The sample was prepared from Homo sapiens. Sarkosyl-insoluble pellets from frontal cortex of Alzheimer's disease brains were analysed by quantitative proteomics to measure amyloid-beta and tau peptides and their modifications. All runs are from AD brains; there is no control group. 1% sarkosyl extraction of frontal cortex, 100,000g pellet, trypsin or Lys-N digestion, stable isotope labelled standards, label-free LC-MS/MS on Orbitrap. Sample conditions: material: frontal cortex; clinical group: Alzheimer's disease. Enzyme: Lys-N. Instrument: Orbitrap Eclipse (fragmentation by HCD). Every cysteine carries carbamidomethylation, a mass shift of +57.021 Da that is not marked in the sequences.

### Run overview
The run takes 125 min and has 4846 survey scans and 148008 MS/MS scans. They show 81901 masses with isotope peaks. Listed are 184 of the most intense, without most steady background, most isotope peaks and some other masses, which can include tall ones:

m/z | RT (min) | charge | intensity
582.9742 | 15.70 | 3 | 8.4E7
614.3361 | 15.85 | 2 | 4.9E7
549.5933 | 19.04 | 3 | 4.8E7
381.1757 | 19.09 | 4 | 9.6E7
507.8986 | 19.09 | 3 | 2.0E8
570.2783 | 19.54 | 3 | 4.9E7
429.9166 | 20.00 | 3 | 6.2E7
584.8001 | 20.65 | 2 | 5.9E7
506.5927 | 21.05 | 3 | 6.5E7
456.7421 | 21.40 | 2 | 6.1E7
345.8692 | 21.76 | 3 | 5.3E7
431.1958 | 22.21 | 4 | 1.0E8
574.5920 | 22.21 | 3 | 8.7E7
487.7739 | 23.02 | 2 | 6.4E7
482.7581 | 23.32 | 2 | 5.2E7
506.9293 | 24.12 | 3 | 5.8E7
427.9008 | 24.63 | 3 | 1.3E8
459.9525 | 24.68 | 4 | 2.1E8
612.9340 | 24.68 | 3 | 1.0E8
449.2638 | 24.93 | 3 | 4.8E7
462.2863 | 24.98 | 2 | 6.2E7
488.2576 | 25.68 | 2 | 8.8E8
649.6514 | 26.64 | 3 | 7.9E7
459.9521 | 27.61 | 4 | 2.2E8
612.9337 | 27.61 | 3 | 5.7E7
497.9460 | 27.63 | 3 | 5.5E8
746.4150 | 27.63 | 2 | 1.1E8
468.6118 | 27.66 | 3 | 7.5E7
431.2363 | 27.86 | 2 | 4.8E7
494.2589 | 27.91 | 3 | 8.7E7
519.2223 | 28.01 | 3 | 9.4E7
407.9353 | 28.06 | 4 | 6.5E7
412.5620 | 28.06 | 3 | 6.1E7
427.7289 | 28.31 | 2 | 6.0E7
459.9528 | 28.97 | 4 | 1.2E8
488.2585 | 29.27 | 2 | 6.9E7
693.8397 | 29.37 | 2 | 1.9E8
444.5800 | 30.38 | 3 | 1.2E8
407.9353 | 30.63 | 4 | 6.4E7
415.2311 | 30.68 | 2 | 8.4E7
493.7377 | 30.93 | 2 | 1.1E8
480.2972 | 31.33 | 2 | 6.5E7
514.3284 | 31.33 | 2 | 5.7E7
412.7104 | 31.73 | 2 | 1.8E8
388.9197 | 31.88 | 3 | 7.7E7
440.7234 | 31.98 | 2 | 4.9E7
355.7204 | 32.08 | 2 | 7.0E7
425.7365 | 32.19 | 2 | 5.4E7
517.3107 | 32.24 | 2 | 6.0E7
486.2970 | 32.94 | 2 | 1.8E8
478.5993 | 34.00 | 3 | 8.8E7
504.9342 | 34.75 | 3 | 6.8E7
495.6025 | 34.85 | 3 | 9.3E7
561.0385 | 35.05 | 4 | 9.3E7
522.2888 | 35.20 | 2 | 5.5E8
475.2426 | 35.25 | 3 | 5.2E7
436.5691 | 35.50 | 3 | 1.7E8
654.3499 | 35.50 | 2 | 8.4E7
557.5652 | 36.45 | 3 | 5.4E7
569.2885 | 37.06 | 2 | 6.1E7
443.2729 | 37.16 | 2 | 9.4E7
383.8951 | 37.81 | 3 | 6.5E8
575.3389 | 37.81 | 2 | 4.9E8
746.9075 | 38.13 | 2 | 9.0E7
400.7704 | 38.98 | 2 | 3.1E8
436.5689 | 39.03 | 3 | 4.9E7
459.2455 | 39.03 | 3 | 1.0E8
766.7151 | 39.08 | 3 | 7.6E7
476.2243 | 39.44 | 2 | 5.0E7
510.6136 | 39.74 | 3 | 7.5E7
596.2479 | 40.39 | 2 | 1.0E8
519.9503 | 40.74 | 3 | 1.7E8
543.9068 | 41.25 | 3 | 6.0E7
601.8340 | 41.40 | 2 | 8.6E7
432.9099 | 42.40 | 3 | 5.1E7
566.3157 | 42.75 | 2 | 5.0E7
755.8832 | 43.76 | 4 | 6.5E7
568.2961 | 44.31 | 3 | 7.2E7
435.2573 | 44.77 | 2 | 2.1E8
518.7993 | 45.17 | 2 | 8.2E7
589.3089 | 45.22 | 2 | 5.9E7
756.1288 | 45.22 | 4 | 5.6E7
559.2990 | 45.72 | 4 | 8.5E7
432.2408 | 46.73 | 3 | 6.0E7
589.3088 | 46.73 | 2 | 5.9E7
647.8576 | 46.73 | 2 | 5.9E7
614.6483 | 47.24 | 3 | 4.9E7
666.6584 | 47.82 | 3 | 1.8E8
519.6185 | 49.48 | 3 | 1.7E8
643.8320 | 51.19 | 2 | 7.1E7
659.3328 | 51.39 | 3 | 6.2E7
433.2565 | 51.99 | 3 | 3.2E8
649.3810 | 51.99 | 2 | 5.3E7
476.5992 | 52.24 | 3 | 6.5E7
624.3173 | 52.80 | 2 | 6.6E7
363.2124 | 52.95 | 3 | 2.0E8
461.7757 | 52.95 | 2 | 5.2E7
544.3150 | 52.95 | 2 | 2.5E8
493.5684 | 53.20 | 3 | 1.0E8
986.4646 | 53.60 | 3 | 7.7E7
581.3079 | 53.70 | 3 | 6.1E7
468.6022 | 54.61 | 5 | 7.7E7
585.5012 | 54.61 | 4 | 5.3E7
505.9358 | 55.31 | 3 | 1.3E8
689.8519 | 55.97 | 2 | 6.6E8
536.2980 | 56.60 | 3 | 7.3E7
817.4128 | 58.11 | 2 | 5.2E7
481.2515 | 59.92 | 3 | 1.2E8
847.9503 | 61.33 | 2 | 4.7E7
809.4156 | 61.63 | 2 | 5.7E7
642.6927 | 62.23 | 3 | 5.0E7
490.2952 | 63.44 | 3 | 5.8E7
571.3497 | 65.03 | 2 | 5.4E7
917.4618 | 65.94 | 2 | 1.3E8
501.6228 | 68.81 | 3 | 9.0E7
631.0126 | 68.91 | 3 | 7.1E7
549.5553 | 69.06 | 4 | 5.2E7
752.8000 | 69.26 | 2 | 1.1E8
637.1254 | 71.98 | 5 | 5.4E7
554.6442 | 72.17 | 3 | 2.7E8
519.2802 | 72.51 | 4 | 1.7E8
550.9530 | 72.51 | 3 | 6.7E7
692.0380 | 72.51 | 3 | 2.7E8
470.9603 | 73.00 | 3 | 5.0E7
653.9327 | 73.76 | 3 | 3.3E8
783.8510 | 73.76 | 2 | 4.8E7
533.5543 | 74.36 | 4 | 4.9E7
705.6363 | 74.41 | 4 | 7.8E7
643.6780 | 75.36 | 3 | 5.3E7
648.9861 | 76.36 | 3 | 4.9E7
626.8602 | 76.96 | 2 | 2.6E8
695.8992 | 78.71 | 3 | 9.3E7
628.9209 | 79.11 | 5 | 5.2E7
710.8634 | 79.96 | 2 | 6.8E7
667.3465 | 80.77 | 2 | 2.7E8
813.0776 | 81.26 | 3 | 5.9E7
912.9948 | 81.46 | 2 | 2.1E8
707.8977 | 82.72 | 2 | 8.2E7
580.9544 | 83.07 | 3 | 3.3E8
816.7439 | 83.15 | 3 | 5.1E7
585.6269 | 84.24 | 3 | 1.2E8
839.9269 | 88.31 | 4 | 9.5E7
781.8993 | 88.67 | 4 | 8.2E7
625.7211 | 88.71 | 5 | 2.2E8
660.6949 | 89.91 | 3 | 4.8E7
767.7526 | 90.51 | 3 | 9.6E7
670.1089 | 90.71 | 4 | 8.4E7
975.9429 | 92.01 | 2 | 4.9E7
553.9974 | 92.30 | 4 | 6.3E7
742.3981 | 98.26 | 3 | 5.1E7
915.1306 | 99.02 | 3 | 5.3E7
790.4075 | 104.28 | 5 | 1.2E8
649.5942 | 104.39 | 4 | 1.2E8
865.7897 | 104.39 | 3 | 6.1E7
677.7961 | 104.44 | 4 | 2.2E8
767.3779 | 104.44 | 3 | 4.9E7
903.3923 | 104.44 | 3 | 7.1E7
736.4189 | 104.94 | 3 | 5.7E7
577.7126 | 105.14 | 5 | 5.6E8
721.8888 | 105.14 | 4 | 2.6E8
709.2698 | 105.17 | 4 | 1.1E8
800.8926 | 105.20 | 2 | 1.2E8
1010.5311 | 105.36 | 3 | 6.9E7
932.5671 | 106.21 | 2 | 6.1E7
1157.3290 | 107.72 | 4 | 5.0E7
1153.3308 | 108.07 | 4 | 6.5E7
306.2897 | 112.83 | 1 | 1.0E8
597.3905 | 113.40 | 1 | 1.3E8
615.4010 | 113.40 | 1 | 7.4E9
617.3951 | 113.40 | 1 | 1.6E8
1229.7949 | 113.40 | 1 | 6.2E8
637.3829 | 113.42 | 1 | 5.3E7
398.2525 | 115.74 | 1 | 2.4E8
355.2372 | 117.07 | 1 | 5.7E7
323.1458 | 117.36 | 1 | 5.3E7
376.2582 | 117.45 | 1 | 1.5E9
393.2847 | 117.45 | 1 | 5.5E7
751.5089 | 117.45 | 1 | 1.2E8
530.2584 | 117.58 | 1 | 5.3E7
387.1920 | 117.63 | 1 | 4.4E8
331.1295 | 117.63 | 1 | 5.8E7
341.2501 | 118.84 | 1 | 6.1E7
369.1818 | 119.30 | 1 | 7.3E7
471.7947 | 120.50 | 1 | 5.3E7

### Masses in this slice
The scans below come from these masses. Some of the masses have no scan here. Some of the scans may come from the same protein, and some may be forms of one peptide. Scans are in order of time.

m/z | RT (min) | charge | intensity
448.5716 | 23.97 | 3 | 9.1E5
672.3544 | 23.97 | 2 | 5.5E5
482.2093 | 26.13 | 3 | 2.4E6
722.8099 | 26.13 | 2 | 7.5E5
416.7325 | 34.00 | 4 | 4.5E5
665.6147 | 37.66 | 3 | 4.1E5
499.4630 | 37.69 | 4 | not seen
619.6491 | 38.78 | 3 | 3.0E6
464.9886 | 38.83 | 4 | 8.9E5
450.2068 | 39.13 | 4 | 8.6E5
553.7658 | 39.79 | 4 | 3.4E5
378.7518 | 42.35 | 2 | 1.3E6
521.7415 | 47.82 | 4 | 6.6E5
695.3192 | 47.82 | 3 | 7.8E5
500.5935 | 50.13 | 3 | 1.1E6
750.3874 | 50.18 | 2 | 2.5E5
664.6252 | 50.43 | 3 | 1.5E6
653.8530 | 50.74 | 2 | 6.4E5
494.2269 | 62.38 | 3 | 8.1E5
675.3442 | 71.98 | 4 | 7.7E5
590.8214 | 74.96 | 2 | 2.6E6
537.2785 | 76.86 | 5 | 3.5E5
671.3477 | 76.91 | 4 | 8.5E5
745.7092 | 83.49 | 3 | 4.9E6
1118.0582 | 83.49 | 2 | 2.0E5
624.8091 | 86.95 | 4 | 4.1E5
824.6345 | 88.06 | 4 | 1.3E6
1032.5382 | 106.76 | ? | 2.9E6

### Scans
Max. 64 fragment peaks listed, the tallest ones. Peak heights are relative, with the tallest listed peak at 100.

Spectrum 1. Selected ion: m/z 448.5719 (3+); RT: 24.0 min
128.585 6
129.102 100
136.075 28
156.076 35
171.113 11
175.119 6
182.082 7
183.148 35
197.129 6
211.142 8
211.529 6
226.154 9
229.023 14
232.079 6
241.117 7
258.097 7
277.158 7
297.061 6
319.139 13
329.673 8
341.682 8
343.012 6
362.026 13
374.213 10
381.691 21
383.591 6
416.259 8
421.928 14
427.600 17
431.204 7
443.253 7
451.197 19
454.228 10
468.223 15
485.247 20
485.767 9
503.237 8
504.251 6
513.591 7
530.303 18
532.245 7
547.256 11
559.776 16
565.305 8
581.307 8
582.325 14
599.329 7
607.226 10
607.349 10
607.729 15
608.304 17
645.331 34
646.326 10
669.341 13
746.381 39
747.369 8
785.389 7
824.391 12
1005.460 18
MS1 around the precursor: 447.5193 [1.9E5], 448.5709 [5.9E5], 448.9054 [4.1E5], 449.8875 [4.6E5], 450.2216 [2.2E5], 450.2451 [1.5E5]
Peaks accounted for:
136.075  imm. Y
182.082  y1
226.154  b2
319.139  y2
381.691  y6^2
454.228  internal PIGAD
503.237  y9^2
547.256  y4
559.776  y10^2
565.305  b6-17
582.325  b6
608.304  y11^2
1005.460  y9
Top candidate: KPIGADSKEVHY
Posterior probability: 0.90
Competing matches: n/a
Source protein: Isoform 1 of Four and a half LIM domains protein 1 (FHL1, Q13642-1) (or a close relative)

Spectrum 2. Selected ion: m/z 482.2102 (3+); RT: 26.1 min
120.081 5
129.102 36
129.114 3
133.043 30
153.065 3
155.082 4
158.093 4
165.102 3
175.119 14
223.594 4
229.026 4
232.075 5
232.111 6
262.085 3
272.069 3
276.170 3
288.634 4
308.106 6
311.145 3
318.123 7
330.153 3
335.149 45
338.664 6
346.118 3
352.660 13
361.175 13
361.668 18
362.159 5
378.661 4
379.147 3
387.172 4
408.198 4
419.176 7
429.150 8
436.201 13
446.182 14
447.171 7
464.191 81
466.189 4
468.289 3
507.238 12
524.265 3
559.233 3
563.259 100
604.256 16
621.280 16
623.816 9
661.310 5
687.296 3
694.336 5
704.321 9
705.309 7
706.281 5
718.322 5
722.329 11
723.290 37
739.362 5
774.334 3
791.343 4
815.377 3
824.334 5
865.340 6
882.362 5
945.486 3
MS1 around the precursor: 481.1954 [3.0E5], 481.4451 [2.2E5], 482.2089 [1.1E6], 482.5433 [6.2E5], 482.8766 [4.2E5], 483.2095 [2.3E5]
Peaks accounted for:
120.081  imm. F
129.114  imm. R
133.043  imm. C(cam)
158.093  y1-17
175.119  y1
223.594  y3-18^2
232.075  internal CA
262.085  internal TC
276.170  b2
308.106  internal FC
311.145  b5^2
318.123  y2-17
335.149  y2
346.118  internal CAN
352.660  b6-18^2
361.668  b6^2
419.176  b3-17
436.201  b3
446.182  y3-18
464.191  y3
507.238  b4
563.259  y4
604.256  b5-17
621.280  b5
694.336  a6
704.321  b6-18
705.309  b6-17
722.329  b6
723.290  y5
824.334  y6
865.340  b7-17
882.362  b7
Top candidate: KFCANTCVECR
Posterior probability: 0.99
Competing matches: n/a
Source protein: Isoform 1 of Four and a half LIM domains protein 1 (FHL1, Q13642-1) (or a close relative)

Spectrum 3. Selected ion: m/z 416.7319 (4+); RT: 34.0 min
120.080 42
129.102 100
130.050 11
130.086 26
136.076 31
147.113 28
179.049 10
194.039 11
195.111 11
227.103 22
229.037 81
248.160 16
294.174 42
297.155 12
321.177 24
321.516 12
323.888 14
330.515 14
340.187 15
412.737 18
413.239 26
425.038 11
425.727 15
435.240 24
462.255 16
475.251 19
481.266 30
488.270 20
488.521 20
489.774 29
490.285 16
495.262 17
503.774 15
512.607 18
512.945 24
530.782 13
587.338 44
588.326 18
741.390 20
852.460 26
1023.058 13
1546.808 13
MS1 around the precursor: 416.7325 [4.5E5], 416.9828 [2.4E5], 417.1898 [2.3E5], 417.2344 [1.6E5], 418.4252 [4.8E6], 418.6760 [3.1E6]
Peaks accounted for:
129.102  y1-18
130.086  y1-17
147.113  y1
248.160  y2
294.174  y5^2
321.177  y6-17^2
340.187  b3-17
435.240  b8^2
462.255  y9^2
490.285  y4
495.262  b9-17^2
503.774  b9^2
512.607  y14^3
512.945  y14^3 iso1
530.782  b10-17^2
587.338  y5
852.460  b8-17
Top candidate: KIDRLDGAHAPELTK
Posterior probability: 0.99
Competing matches: n/a
Source protein: Glutaredoxin-3 (GLRX3, O76003)

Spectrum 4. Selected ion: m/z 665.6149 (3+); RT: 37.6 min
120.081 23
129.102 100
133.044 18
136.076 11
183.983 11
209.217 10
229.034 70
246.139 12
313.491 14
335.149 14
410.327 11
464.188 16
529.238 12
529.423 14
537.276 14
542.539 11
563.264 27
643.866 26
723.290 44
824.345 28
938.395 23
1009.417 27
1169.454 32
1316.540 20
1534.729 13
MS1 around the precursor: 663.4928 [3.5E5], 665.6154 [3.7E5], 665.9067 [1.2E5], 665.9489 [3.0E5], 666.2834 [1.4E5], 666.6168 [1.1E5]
Relative to scan 2, the neutral mass is about 550.21 Da heavier. Recurring here: scan 2's y2, y3, y4, y5 and y6.
Peaks accounted for:
120.081  imm. F
133.044  imm. C(cam)
335.149  y2
464.188  y3
529.238  b8^2
563.264  y4
723.290  y5
824.345  y6
938.395  y7
1009.417  y8
1169.454  y9
1316.540  y10
Top candidate: KCFDKFCANTCVECR
Posterior probability: 0.99
Competing matches: n/a
Source protein: Isoform 1 of Four and a half LIM domains protein 1 (FHL1, Q13642-1) (or a close relative)

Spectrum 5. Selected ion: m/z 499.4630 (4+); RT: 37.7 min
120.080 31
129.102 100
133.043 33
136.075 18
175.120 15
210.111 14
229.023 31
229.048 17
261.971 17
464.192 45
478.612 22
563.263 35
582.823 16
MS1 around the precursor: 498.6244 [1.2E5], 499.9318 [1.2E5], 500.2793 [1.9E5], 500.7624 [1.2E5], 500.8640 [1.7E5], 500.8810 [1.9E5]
Against scan 2, the neutral mass is about 550.21 Da heavier. Recurring here: scan 2's y1, y3 and y4.
Peaks accounted for:
120.080  imm. F
133.043  imm. C(cam)
175.120  y1
464.192  y3
563.263  y4
Top candidate: KCFDKFCANTCVECR
Posterior probability: 0.60
Competing matches: n/a
Source protein: Isoform 1 of Four and a half LIM domains protein 1 (FHL1, Q13642-1) (or a close relative), if the peptide is right

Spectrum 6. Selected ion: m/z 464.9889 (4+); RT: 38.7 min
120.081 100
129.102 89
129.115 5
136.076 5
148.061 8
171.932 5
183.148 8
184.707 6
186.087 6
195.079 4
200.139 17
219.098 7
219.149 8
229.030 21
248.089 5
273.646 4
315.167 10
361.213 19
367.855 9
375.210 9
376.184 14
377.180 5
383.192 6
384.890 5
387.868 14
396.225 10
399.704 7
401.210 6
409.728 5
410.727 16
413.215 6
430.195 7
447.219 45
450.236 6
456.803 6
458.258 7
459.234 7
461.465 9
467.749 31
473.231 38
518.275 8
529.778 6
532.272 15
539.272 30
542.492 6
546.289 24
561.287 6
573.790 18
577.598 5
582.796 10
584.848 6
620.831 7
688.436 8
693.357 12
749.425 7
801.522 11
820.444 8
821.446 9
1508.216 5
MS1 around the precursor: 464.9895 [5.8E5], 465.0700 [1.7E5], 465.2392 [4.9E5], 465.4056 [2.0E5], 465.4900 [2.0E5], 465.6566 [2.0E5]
Peaks accounted for:
120.081  imm. F
186.087  internal AN
200.139  internal AK
248.089  y2
273.646  y5^2
315.167  internal AKD
375.210  b6^2
376.184  y3
396.225  internal PLAN
410.727  b7^2
430.195  y4-17
447.219  y4
459.234  b8-17^2
467.749  b8^2
532.272  b9^2
539.272  b4
546.289  y5
573.790  b10-18^2
582.796  b10^2
693.357  y6
749.425  b6
820.444  b7
Top candidate: KCLHPLANETFVAKDN
Posterior probability: 0.99
Competing matches: n/a
Source protein: Isoform 1 of Four and a half LIM domains protein 1 (FHL1, Q13642-1) (or a close relative)

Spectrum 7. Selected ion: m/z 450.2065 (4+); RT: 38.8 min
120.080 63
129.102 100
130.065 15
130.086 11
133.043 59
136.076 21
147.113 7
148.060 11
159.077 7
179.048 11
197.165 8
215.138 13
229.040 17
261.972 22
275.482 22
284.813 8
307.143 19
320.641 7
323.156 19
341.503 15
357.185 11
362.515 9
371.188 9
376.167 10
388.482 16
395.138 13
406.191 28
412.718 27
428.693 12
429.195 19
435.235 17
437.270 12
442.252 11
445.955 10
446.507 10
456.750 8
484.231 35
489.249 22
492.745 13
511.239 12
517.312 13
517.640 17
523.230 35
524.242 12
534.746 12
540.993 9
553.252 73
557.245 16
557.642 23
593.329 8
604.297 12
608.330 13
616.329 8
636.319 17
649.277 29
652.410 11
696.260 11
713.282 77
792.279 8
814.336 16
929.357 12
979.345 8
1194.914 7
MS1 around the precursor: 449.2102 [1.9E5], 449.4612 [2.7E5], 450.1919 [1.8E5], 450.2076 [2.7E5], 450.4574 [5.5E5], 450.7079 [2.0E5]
Peaks accounted for:
120.080  imm. F
133.043  imm. C(cam)
362.515  b8^3
406.191  y3
435.235  b6^2
445.955  precursor-17^4
484.231  b7-17^2
492.745  b7^2
534.746  b8-17^2
553.252  y4
557.245  y12^3
604.297  internal NRFW
696.260  y5-17
713.282  y5
814.336  y6
929.357  y7
Top candidate: KNRFWHDTCFRCA
Posterior probability: 0.99
Competing matches: n/a
Source protein: Isoform 1 of Four and a half LIM domains protein 1 (FHL1, Q13642-1) (or a close relative)

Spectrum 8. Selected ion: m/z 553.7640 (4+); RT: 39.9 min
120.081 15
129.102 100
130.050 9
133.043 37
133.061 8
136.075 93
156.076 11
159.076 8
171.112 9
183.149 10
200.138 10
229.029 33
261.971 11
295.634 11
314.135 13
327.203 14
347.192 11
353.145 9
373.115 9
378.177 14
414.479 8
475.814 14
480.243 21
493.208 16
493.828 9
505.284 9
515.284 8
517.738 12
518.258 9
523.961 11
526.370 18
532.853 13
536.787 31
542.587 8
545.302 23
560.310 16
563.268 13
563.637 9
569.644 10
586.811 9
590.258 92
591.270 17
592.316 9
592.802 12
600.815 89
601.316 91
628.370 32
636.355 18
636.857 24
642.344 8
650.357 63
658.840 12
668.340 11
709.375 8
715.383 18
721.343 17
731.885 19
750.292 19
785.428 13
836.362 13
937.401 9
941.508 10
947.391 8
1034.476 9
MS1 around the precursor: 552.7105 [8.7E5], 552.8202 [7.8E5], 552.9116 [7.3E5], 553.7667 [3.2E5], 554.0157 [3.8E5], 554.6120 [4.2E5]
Peaks accounted for:
120.081  imm. F
129.102  y1-18
133.043  imm. C(cam)
136.075  imm. Y
200.138  y2-18
295.634  y5^2
373.115  internal CPD
378.177  y3
493.208  y4
536.787  b8^2
590.258  y5
600.815  b9^2
601.316  b9^2 iso1
650.357  b10^2
731.885  b11^2
750.292  y6
Top candidate: KRFVFHQEQVYCPDCAK
Posterior probability: 0.90
Competing matches: n/a
Source protein: Isoform 1 of Four and a half LIM domains protein 1 (FHL1, Q13642-1) (or a close relative)

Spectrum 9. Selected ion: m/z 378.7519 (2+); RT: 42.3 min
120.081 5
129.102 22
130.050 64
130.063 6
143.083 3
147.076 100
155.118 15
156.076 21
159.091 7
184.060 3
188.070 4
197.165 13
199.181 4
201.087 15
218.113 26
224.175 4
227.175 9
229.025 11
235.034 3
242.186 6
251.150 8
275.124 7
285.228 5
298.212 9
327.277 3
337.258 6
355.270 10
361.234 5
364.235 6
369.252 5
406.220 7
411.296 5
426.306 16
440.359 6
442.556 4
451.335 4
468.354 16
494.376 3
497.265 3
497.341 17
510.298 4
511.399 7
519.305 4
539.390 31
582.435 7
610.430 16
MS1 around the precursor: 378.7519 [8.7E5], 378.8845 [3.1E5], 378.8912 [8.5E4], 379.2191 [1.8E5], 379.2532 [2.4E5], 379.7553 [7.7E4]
Peaks accounted for:
130.050  y1-17
143.083  internal AA
147.076  y1
199.181  internal LL-28
201.087  y2-17
218.113  y2
224.175  b2-18
227.175  internal LL
242.186  b2
298.212  internal LIA
327.277  a3
337.258  b3-18
355.270  b3
369.252  internal LIAA
411.296  internal LLIA
440.359  a4
468.354  b4
511.399  a5
539.390  b5
582.435  a6
610.430  b6
Top candidate: KLLIAAQ
Posterior probability: 0.98
Competing matches: n/a
Source protein: Erlin-2 (ERLIN2, O94905) (or a close relative)

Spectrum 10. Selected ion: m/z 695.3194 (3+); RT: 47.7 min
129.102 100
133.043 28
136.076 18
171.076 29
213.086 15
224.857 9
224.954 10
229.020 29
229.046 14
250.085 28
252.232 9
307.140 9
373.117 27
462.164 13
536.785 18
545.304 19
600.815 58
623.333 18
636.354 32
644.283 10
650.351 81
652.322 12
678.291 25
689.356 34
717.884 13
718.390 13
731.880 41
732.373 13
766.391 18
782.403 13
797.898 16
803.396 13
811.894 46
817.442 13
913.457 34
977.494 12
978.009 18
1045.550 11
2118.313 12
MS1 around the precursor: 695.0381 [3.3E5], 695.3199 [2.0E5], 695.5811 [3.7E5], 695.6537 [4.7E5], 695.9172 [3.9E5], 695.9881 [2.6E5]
Compared with scan 8, the neutral mass is about 128.09 Da lighter. Shared peaks include scan 8's b8^2, b9^2, b10^2 and b11^2. Shifted by that mass: scan 8's y3 to 250.085 (y2 here), y5 to 462.164 (y4 here).
Peaks accounted for:
133.043  imm. C(cam)
136.076  imm. Y
250.085  y2
373.117  internal CPD
462.164  y4
536.785  b8^2
600.815  b9^2
650.351  b10^2
731.880  b11^2
811.894  b12^2
Top candidate: KRFVFHQEQVYCPDCA
Posterior probability: 0.90
Competing matches: n/a
Source protein: Isoform 1 of Four and a half LIM domains protein 1 (FHL1, Q13642-1) (or a close relative)

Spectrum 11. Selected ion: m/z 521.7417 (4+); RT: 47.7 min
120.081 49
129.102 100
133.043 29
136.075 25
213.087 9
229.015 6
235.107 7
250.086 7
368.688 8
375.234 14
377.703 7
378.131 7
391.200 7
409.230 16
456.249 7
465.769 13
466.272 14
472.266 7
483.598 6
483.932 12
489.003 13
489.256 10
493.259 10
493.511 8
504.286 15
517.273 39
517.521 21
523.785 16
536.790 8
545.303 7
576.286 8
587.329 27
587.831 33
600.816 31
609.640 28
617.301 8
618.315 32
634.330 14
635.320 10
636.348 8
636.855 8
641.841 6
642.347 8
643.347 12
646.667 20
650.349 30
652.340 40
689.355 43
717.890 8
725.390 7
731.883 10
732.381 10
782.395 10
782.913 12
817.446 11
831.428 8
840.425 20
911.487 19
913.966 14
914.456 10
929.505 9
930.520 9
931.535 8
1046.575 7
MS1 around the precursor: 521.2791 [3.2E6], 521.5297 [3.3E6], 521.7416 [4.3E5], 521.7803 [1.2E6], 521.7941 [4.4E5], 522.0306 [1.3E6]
Same neutral mass as scan 10, at another charge and at about the same time. Shared peaks include that scan's b8^2, b9^2, b10^2, b11^2 and y2.
Peaks accounted for:
120.081  imm. F
133.043  imm. C(cam)
136.075  imm. Y
250.086  y2
472.266  b7^2
536.790  b8^2
600.816  b9^2
641.841  b10-17^2
642.347  b10-17^2 iso1
650.349  b10^2
731.883  b11^2
732.381  b11^2 iso1
Top candidate: KRFVFHQEQVYCPDCA
Posterior probability: 0.90
Competing matches: n/a
Source protein: Isoform 1 of Four and a half LIM domains protein 1 (FHL1, Q13642-1) (or a close relative)

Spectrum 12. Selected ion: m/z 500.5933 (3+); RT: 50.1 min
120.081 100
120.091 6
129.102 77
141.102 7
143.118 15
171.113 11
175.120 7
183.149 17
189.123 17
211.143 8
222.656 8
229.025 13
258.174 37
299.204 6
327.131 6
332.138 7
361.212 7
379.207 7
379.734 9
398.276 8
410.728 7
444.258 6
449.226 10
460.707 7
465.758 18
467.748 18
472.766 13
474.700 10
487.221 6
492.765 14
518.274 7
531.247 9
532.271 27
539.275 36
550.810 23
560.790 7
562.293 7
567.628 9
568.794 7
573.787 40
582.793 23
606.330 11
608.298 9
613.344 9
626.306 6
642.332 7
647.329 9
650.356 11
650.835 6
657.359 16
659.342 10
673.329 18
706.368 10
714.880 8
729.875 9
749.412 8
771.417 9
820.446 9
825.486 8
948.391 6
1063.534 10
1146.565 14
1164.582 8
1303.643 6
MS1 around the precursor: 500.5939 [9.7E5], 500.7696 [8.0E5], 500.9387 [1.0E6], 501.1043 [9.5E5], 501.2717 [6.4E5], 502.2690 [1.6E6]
Against scan 6, this peptide measures about 357.17 Da lighter. Shared peaks include that scan's b4, b6, b7, b7^2, b8^2, b9^2 and b10^2. Moved by the same mass: scan 6's y5 to 189.123 (y2 here).
Peaks accounted for:
120.081  imm. F
171.113  y2-18
189.123  y2
410.728  b7^2
467.748  b8^2
532.271  b9^2
539.275  b4
573.787  b10-18^2
582.793  b10^2
606.330  y11^2
647.329  b11-18^2
749.412  b6
820.446  b7
1063.534  b9
1146.565  b10-18
1164.582  b10
Top candidate: KCLHPLANETFVA
Posterior probability: 0.99
Competing matches: n/a
Source protein: Isoform 1 of Four and a half LIM domains protein 1 (FHL1, Q13642-1) (or a close relative)

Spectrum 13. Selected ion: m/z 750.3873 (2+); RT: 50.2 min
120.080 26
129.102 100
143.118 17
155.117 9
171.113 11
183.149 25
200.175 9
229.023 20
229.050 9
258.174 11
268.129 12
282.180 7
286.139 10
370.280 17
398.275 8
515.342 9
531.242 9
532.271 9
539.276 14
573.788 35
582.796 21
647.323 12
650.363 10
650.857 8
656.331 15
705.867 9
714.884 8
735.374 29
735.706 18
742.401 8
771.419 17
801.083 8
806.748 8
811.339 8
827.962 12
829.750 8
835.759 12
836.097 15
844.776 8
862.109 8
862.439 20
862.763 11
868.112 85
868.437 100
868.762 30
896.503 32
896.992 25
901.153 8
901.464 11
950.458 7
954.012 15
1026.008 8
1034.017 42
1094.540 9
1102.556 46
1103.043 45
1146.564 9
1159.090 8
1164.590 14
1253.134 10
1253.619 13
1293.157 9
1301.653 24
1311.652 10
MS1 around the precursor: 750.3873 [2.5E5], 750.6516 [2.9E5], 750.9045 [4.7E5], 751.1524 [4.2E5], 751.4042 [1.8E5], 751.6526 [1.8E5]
The same neutral mass as scan 12, in a different charge state and at about the same time. Recurring here: scan 12's b4, b9^2, b10 and b10^2.
Peaks accounted for:
120.080  imm. F
171.113  y2-18
532.271  b9^2
539.276  b4
573.788  b10-18^2
582.796  b10^2
647.323  b11-18^2
656.331  b11^2
705.867  b12^2
1146.564  b10-18
1164.590  b10
1311.652  b11
Top candidate: KCLHPLANETFVA
Posterior probability: 0.90
Competing matches: n/a
Source protein: Isoform 1 of Four and a half LIM domains protein 1 (FHL1, Q13642-1) (or a close relative)

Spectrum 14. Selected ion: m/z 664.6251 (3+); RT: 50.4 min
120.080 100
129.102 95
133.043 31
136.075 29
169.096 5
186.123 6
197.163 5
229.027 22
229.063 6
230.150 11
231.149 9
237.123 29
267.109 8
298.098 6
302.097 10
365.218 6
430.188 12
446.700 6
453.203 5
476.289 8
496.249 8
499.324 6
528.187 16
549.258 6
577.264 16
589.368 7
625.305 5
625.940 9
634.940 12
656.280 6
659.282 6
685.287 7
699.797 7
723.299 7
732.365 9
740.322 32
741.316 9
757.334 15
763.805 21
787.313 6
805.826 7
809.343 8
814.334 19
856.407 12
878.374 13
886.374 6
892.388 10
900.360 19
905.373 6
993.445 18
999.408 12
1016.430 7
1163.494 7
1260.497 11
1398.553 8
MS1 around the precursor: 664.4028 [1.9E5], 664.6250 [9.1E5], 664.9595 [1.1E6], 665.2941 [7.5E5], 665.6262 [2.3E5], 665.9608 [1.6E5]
Peaks accounted for:
120.080  imm. F
133.043  imm. C(cam)
136.075  imm. Y
169.096  b2-17
186.123  b2
230.150  internal TK
237.123  y2
267.109  internal HE
298.098  internal CH
302.097  internal GED
365.218  y3
430.188  b4
446.700  y7^2
496.249  internal HETK
528.187  internal TCHE
577.264  b5
699.797  y11-17^2
723.299  b6-17
732.365  y6
740.322  b6
763.805  b12^2
805.826  b13-17^2
814.334  b13^2
878.374  b14^2
892.388  y7
900.360  b7
993.445  y8
999.408  b8
1260.497  b10
Top candidate: KGEDFYCVTCHETKFA
Posterior probability: 0.99
Competing matches: n/a
Source protein: Isoform 1 of Four and a half LIM domains protein 1 (FHL1, Q13642-1) (or a close relative)

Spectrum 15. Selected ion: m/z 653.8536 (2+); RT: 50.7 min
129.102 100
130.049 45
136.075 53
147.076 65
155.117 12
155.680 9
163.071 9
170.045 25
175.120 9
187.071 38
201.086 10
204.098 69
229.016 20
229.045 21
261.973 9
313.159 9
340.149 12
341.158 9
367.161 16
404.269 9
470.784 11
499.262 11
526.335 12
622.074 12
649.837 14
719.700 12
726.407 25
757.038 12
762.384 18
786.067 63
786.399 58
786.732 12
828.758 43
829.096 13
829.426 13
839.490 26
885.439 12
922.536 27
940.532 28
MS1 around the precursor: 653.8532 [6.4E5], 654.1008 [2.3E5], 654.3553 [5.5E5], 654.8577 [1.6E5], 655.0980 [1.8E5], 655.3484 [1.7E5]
Peaks accounted for:
130.049  y1-17
136.075  imm. Y
147.076  y1
187.071  y2-17
201.086  internal AE
204.098  y2
367.161  y3
470.784  b9^2
526.335  b5
726.407  b7
839.490  b8
922.536  b9-18
940.532  b9
Top candidate: KVAQVAEITYGQ
Posterior probability: 0.99
Competing matches: n/a
Source protein: Erlin-2 (ERLIN2, O94905)

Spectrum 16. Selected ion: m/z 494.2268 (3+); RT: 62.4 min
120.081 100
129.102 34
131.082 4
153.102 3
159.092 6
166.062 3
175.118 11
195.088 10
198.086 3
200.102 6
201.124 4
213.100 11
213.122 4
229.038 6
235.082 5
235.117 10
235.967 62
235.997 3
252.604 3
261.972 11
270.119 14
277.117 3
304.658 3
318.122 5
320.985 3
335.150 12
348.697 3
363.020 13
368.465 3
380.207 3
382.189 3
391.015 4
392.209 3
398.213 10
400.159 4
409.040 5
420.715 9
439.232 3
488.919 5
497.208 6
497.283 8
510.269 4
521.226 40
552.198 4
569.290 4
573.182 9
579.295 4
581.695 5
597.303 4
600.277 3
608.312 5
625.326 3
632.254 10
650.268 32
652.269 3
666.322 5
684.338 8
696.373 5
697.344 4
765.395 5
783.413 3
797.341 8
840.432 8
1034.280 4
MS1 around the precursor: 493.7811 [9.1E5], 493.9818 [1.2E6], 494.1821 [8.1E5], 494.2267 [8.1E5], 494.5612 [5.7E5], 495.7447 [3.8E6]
Peaks accounted for:
120.081  imm. F
159.092  imm. W
175.118  y1
252.604  y3-17^2
277.117  internal FE
318.122  y2-17
335.150  y2
439.232  b3
510.269  b4
521.226  y3
579.295  b5-18
597.303  b5
632.254  y4-18
650.268  y4
666.322  b6-18
684.338  b6
797.341  y5
Top candidate: KYFASSFEWCR
Posterior probability: 0.99
Competing matches: n/a
Source protein: F-box only protein 2 (FBXO2, Q9UK22)

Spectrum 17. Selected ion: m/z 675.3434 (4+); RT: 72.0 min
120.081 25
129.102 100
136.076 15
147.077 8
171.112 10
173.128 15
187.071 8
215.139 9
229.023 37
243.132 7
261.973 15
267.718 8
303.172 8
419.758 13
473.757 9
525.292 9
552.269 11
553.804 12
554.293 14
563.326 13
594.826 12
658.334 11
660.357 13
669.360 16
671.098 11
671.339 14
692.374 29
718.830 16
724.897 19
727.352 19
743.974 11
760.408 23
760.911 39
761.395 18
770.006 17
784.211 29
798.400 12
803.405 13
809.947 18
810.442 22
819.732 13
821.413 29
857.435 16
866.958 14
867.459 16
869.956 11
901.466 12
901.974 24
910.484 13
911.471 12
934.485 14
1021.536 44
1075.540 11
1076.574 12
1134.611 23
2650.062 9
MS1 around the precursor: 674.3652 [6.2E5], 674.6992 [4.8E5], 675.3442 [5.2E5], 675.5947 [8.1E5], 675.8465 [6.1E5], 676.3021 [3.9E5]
Peaks accounted for:
120.081  imm. F
147.077  y2
303.172  y3
563.326  y5
660.357  y12^2
671.098  precursor-17^4
692.374  y6
718.830  b12^2
803.405  y7-18
819.732  y21^3
821.413  y7
857.435  y22^3
934.485  y8
1021.536  y9
1134.611  y10
Top candidate: KIFRQM[Oxidation]DTNNDGKLSLEEFIRGA
Posterior probability: 0.99
Competing matches: n/a
Source protein: Neuron-specific calcium-binding protein hippocalcin (HPCA, P84074) (or a close relative)

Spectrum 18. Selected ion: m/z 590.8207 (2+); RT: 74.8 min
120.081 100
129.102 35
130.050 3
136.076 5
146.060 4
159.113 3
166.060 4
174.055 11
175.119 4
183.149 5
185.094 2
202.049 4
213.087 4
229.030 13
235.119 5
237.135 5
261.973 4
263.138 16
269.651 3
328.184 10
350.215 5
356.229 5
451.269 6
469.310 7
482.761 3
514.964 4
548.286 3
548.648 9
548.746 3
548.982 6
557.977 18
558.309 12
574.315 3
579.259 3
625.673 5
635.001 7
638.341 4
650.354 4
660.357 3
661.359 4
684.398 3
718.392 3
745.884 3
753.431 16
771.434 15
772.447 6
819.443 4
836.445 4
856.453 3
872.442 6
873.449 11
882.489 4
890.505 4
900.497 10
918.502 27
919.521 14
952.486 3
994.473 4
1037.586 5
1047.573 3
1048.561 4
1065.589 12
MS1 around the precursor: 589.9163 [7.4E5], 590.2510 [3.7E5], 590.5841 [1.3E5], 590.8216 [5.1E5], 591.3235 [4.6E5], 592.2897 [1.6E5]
Peaks accounted for:
120.081  imm. F
263.138  y2
356.229  b3
469.310  b4
684.398  b7
753.431  b8-18
771.434  b8
890.505  a9
900.497  b9-18
918.502  b9
Top candidate: KQVIGTGSFFP
Posterior probability: 0.99
Competing matches: n/a
Source protein: Isoform 1 of Four and a half LIM domains protein 1 (FHL1, Q13642-1) (or a close relative)

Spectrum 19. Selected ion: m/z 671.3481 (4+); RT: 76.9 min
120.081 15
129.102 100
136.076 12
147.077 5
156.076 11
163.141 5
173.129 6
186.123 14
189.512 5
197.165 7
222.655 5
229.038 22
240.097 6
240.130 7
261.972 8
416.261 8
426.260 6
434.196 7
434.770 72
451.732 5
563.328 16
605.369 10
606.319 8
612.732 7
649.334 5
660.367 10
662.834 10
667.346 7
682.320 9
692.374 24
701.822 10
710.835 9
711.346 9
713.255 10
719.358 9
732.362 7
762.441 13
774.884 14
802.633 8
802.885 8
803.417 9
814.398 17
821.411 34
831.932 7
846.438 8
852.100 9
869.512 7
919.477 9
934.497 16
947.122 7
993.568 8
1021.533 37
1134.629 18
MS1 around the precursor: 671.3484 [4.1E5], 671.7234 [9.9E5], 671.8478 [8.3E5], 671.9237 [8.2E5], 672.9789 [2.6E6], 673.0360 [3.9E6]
Relative to scan 17, this peptide measures about 15.98 Da lighter. Shared peaks include scan 17's y2, y5, y6, y7, y8, y9, y10 and y12^2. Shifted by that mass, divided by the ion's charge: that scan's b12^2 to 710.835, y21^3 to 814.398, y22^3 to 852.100.
Peaks accounted for:
120.081  imm. F
147.077  y2
186.123  b3-18^2
416.261  y4
451.732  b7-17^2
563.328  y5
660.367  y12^2
682.320  b11^2
692.374  y6
701.822  b12-18^2
710.835  b12^2
774.884  b13^2
803.417  y7-18
814.398  y21^3
821.411  y7
831.932  y15^2
852.100  y22^3
919.477  b7
934.497  y8
1021.533  y9
1134.629  y10
Top candidate: KIFRQMDTNNDGKLSLEEFIRGA
Posterior probability: 0.99
Competing matches: n/a
Source protein: Neuron-specific calcium-binding protein hippocalcin (HPCA, P84074) (or a close relative)

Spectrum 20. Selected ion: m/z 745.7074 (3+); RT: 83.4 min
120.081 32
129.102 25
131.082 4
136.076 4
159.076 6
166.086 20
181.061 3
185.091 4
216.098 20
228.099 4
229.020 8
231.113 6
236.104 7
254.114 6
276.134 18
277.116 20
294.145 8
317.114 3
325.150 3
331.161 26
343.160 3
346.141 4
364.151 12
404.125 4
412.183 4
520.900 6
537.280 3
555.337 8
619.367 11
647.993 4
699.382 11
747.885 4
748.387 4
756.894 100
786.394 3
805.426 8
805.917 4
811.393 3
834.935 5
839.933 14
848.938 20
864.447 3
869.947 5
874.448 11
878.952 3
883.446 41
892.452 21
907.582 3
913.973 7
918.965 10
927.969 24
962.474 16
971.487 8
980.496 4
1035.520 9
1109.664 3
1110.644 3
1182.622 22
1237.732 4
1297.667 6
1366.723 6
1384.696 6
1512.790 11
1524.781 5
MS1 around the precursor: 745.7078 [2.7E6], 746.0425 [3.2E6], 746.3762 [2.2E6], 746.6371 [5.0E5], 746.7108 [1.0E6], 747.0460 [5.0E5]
Peaks accounted for:
120.081  imm. F
131.082  internal SA-28
159.076  internal SA
166.086  y1
185.091  internal PS
216.098  internal SQ
276.134  y2-18
277.116  y2-17
294.145  y2
331.161  b3
343.160  internal PSSA
364.151  y3-17
404.125  internal QCD
555.337  b10^2
619.367  b11^2
699.382  b12^2
747.885  b13-18^2
748.387  b13-17^2
756.894  b13^2
805.426  b14^2
839.933  b15-18^2
848.938  b15^2
883.446  b16-18^2
892.452  b16^2
918.965  b17-18^2
927.969  b17^2
962.474  b18-18^2
971.487  b18^2
1035.520  b19^2
1109.664  b10
1237.732  b11
1512.790  b13
Top candidate: KSDPSIVRLLQCDPSSASQF
Posterior probability: 0.99
Competing matches: n/a
Source protein: Neuron-specific calcium-binding protein hippocalcin (HPCA, P84074) (or a close relative)

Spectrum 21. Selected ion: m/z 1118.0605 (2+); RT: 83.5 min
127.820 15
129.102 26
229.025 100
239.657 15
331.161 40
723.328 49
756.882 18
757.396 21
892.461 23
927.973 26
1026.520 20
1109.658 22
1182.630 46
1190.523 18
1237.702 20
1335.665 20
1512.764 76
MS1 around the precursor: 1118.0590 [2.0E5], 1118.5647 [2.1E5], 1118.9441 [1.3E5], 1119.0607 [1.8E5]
The same neutral mass as scan 20, in a different charge state and at about the same time. Recurring here: that scan's b3, b10, b13, b13^2, b16^2 and b17^2.
Peaks accounted for:
331.161  b3
723.328  y7
756.882  b13^2
892.461  b16^2
927.973  b17^2
1026.520  b19-18^2
1109.658  b10
1237.702  b11
1512.764  b13
Top candidate: KSDPSIVRLLQCDPSSASQF
Posterior probability: 0.90
Competing matches: n/a
Source protein: Neuron-specific calcium-binding protein hippocalcin (HPCA, P84074) (or a close relative)

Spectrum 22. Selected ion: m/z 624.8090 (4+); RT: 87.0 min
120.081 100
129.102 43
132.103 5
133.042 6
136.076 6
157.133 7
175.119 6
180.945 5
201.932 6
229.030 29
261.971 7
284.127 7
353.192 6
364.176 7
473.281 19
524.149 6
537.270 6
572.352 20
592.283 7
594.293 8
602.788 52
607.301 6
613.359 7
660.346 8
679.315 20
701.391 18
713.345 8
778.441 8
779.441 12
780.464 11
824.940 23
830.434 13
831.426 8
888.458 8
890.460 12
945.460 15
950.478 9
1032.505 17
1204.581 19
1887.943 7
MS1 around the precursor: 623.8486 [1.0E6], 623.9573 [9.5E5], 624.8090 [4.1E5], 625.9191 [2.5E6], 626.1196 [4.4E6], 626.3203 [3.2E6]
Peaks accounted for:
120.081  imm. F
132.103  y1
473.281  y4
572.352  y5
602.788  b10^2
701.391  y6
830.434  y7
945.460  y8
1204.581  b10
Top candidate: KHNIQFSSFDIFSDEEVRQGL
Posterior probability: 0.90
Competing matches: n/a
Source protein: Glutaredoxin-3 (GLRX3, O76003)

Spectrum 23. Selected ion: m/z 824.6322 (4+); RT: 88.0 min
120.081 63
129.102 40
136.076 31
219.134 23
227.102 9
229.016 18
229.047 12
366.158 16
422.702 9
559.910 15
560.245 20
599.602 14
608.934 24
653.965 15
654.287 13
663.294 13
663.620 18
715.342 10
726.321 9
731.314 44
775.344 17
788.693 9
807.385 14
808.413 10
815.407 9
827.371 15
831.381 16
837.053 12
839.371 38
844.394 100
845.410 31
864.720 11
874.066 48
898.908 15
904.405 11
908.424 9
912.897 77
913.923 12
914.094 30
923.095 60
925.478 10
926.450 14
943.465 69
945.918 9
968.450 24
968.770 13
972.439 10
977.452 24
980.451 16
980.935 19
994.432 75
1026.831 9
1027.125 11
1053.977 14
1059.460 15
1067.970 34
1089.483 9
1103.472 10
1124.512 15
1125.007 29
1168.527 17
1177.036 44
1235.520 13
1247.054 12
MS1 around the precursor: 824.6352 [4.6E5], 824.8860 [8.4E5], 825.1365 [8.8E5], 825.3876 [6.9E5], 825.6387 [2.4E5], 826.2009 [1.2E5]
Peaks accounted for:
120.081  imm. F
136.076  imm. Y
219.134  y2
227.102  internal PE
366.158  b6^2
422.702  b7^2
731.314  b6
788.693  b20^3
827.371  b7-17
831.381  b21^3
844.394  b7
874.066  b22^3
923.095  b23^3
943.465  b8
977.452  b24^3
1168.527  y19-17^2
1177.036  y19^2
Top candidate: KCQQEGLVPEGGVEEERDHWQQFYFLS
Posterior probability: 0.90
Competing matches: n/a
Source protein: F-box only protein 2 (FBXO2, Q9UK22)

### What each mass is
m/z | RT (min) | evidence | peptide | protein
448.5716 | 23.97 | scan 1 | KPIGADSKEVHY | FHL1 (or a close relative)
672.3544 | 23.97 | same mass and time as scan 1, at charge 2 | KPIGADSKEVHY | FHL1 (or a close relative)
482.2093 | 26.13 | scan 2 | KFCANTCVECR | FHL1 (or a close relative)
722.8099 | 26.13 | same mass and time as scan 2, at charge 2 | KFCANTCVECR | FHL1 (or a close relative)
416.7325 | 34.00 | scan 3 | KIDRLDGAHAPELTK | GLRX3
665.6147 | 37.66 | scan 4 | KCFDKFCANTCVECR | FHL1 (or a close relative)
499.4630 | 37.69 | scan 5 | KCFDKFCANTCVECR (uncertain) | FHL1 (or a close relative), if the peptide is right
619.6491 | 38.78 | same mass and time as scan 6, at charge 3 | KCLHPLANETFVAKDN | FHL1 (or a close relative)
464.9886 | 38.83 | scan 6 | KCLHPLANETFVAKDN | FHL1 (or a close relative)
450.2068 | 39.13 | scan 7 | KNRFWHDTCFRCA | FHL1 (or a close relative)
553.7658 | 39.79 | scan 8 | KRFVFHQEQVYCPDCAK | FHL1 (or a close relative)
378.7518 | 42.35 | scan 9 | KLLIAAQ | ERLIN2 (or a close relative)
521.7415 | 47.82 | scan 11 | KRFVFHQEQVYCPDCA | FHL1 (or a close relative)
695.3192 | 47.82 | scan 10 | KRFVFHQEQVYCPDCA | FHL1 (or a close relative)
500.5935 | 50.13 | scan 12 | KCLHPLANETFVA | FHL1 (or a close relative)
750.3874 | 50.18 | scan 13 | KCLHPLANETFVA | FHL1 (or a close relative)
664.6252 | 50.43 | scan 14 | KGEDFYCVTCHETKFA | FHL1 (or a close relative)
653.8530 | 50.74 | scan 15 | KVAQVAEITYGQ | ERLIN2
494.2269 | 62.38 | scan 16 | KYFASSFEWCR | FBXO2
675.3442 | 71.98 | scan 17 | KIFRQM[Oxidation]DTNNDGKLSLEEFIRGA | HPCA (or a close relative)
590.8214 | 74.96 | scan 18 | KQVIGTGSFFP | FHL1 (or a close relative)
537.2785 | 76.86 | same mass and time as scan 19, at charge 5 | KIFRQMDTNNDGKLSLEEFIRGA | HPCA (or a close relative)
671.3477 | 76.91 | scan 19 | KIFRQMDTNNDGKLSLEEFIRGA | HPCA (or a close relative)
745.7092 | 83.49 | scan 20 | KSDPSIVRLLQCDPSSASQF | HPCA (or a close relative)
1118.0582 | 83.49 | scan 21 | KSDPSIVRLLQCDPSSASQF | HPCA (or a close relative)
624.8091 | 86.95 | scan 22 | KHNIQFSSFDIFSDEEVRQGL | GLRX3
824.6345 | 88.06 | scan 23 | KCQQEGLVPEGGVEEERDHWQQFYFLS | FBXO2
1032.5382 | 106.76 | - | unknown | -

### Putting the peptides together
- Scans 1, 2, 4, 6, 7, 8, 10, 11, 12, 13, 14 and 18: 10 peptides of Isoform 1 of Four and a half LIM domains protein 1 (FHL1, Q13642-1). These scans cover residues 30-85, 133-159 and 262-278 of its 280 residues. Each could also come from a close relative. Scan 5 may belong here too.
- Scans 3 and 22: 2 peptides of Glutaredoxin-3 (GLRX3, O76003). These scans cover residues 96-110 and 171-191 of its 335 residues.
- Scans 9 and 15: 2 peptides of Erlin-2 (ERLIN2, O94905). These scans cover residues 192-198 and 220-231 of its 339 residues. 1 of the peptides could also come from a close relative.
- Scans 16 and 23: 2 peptides of F-box only protein 2 (FBXO2, Q9UK22). These scans cover residues 91-117 and 167-177 of its 296 residues.
- Scans 17, 19, 20 and 21: 2 peptides of Neuron-specific calcium-binding protein hippocalcin (HPCA, P84074). These scans cover residues 151-193 of its 193 residues. Each could also come from a close relative.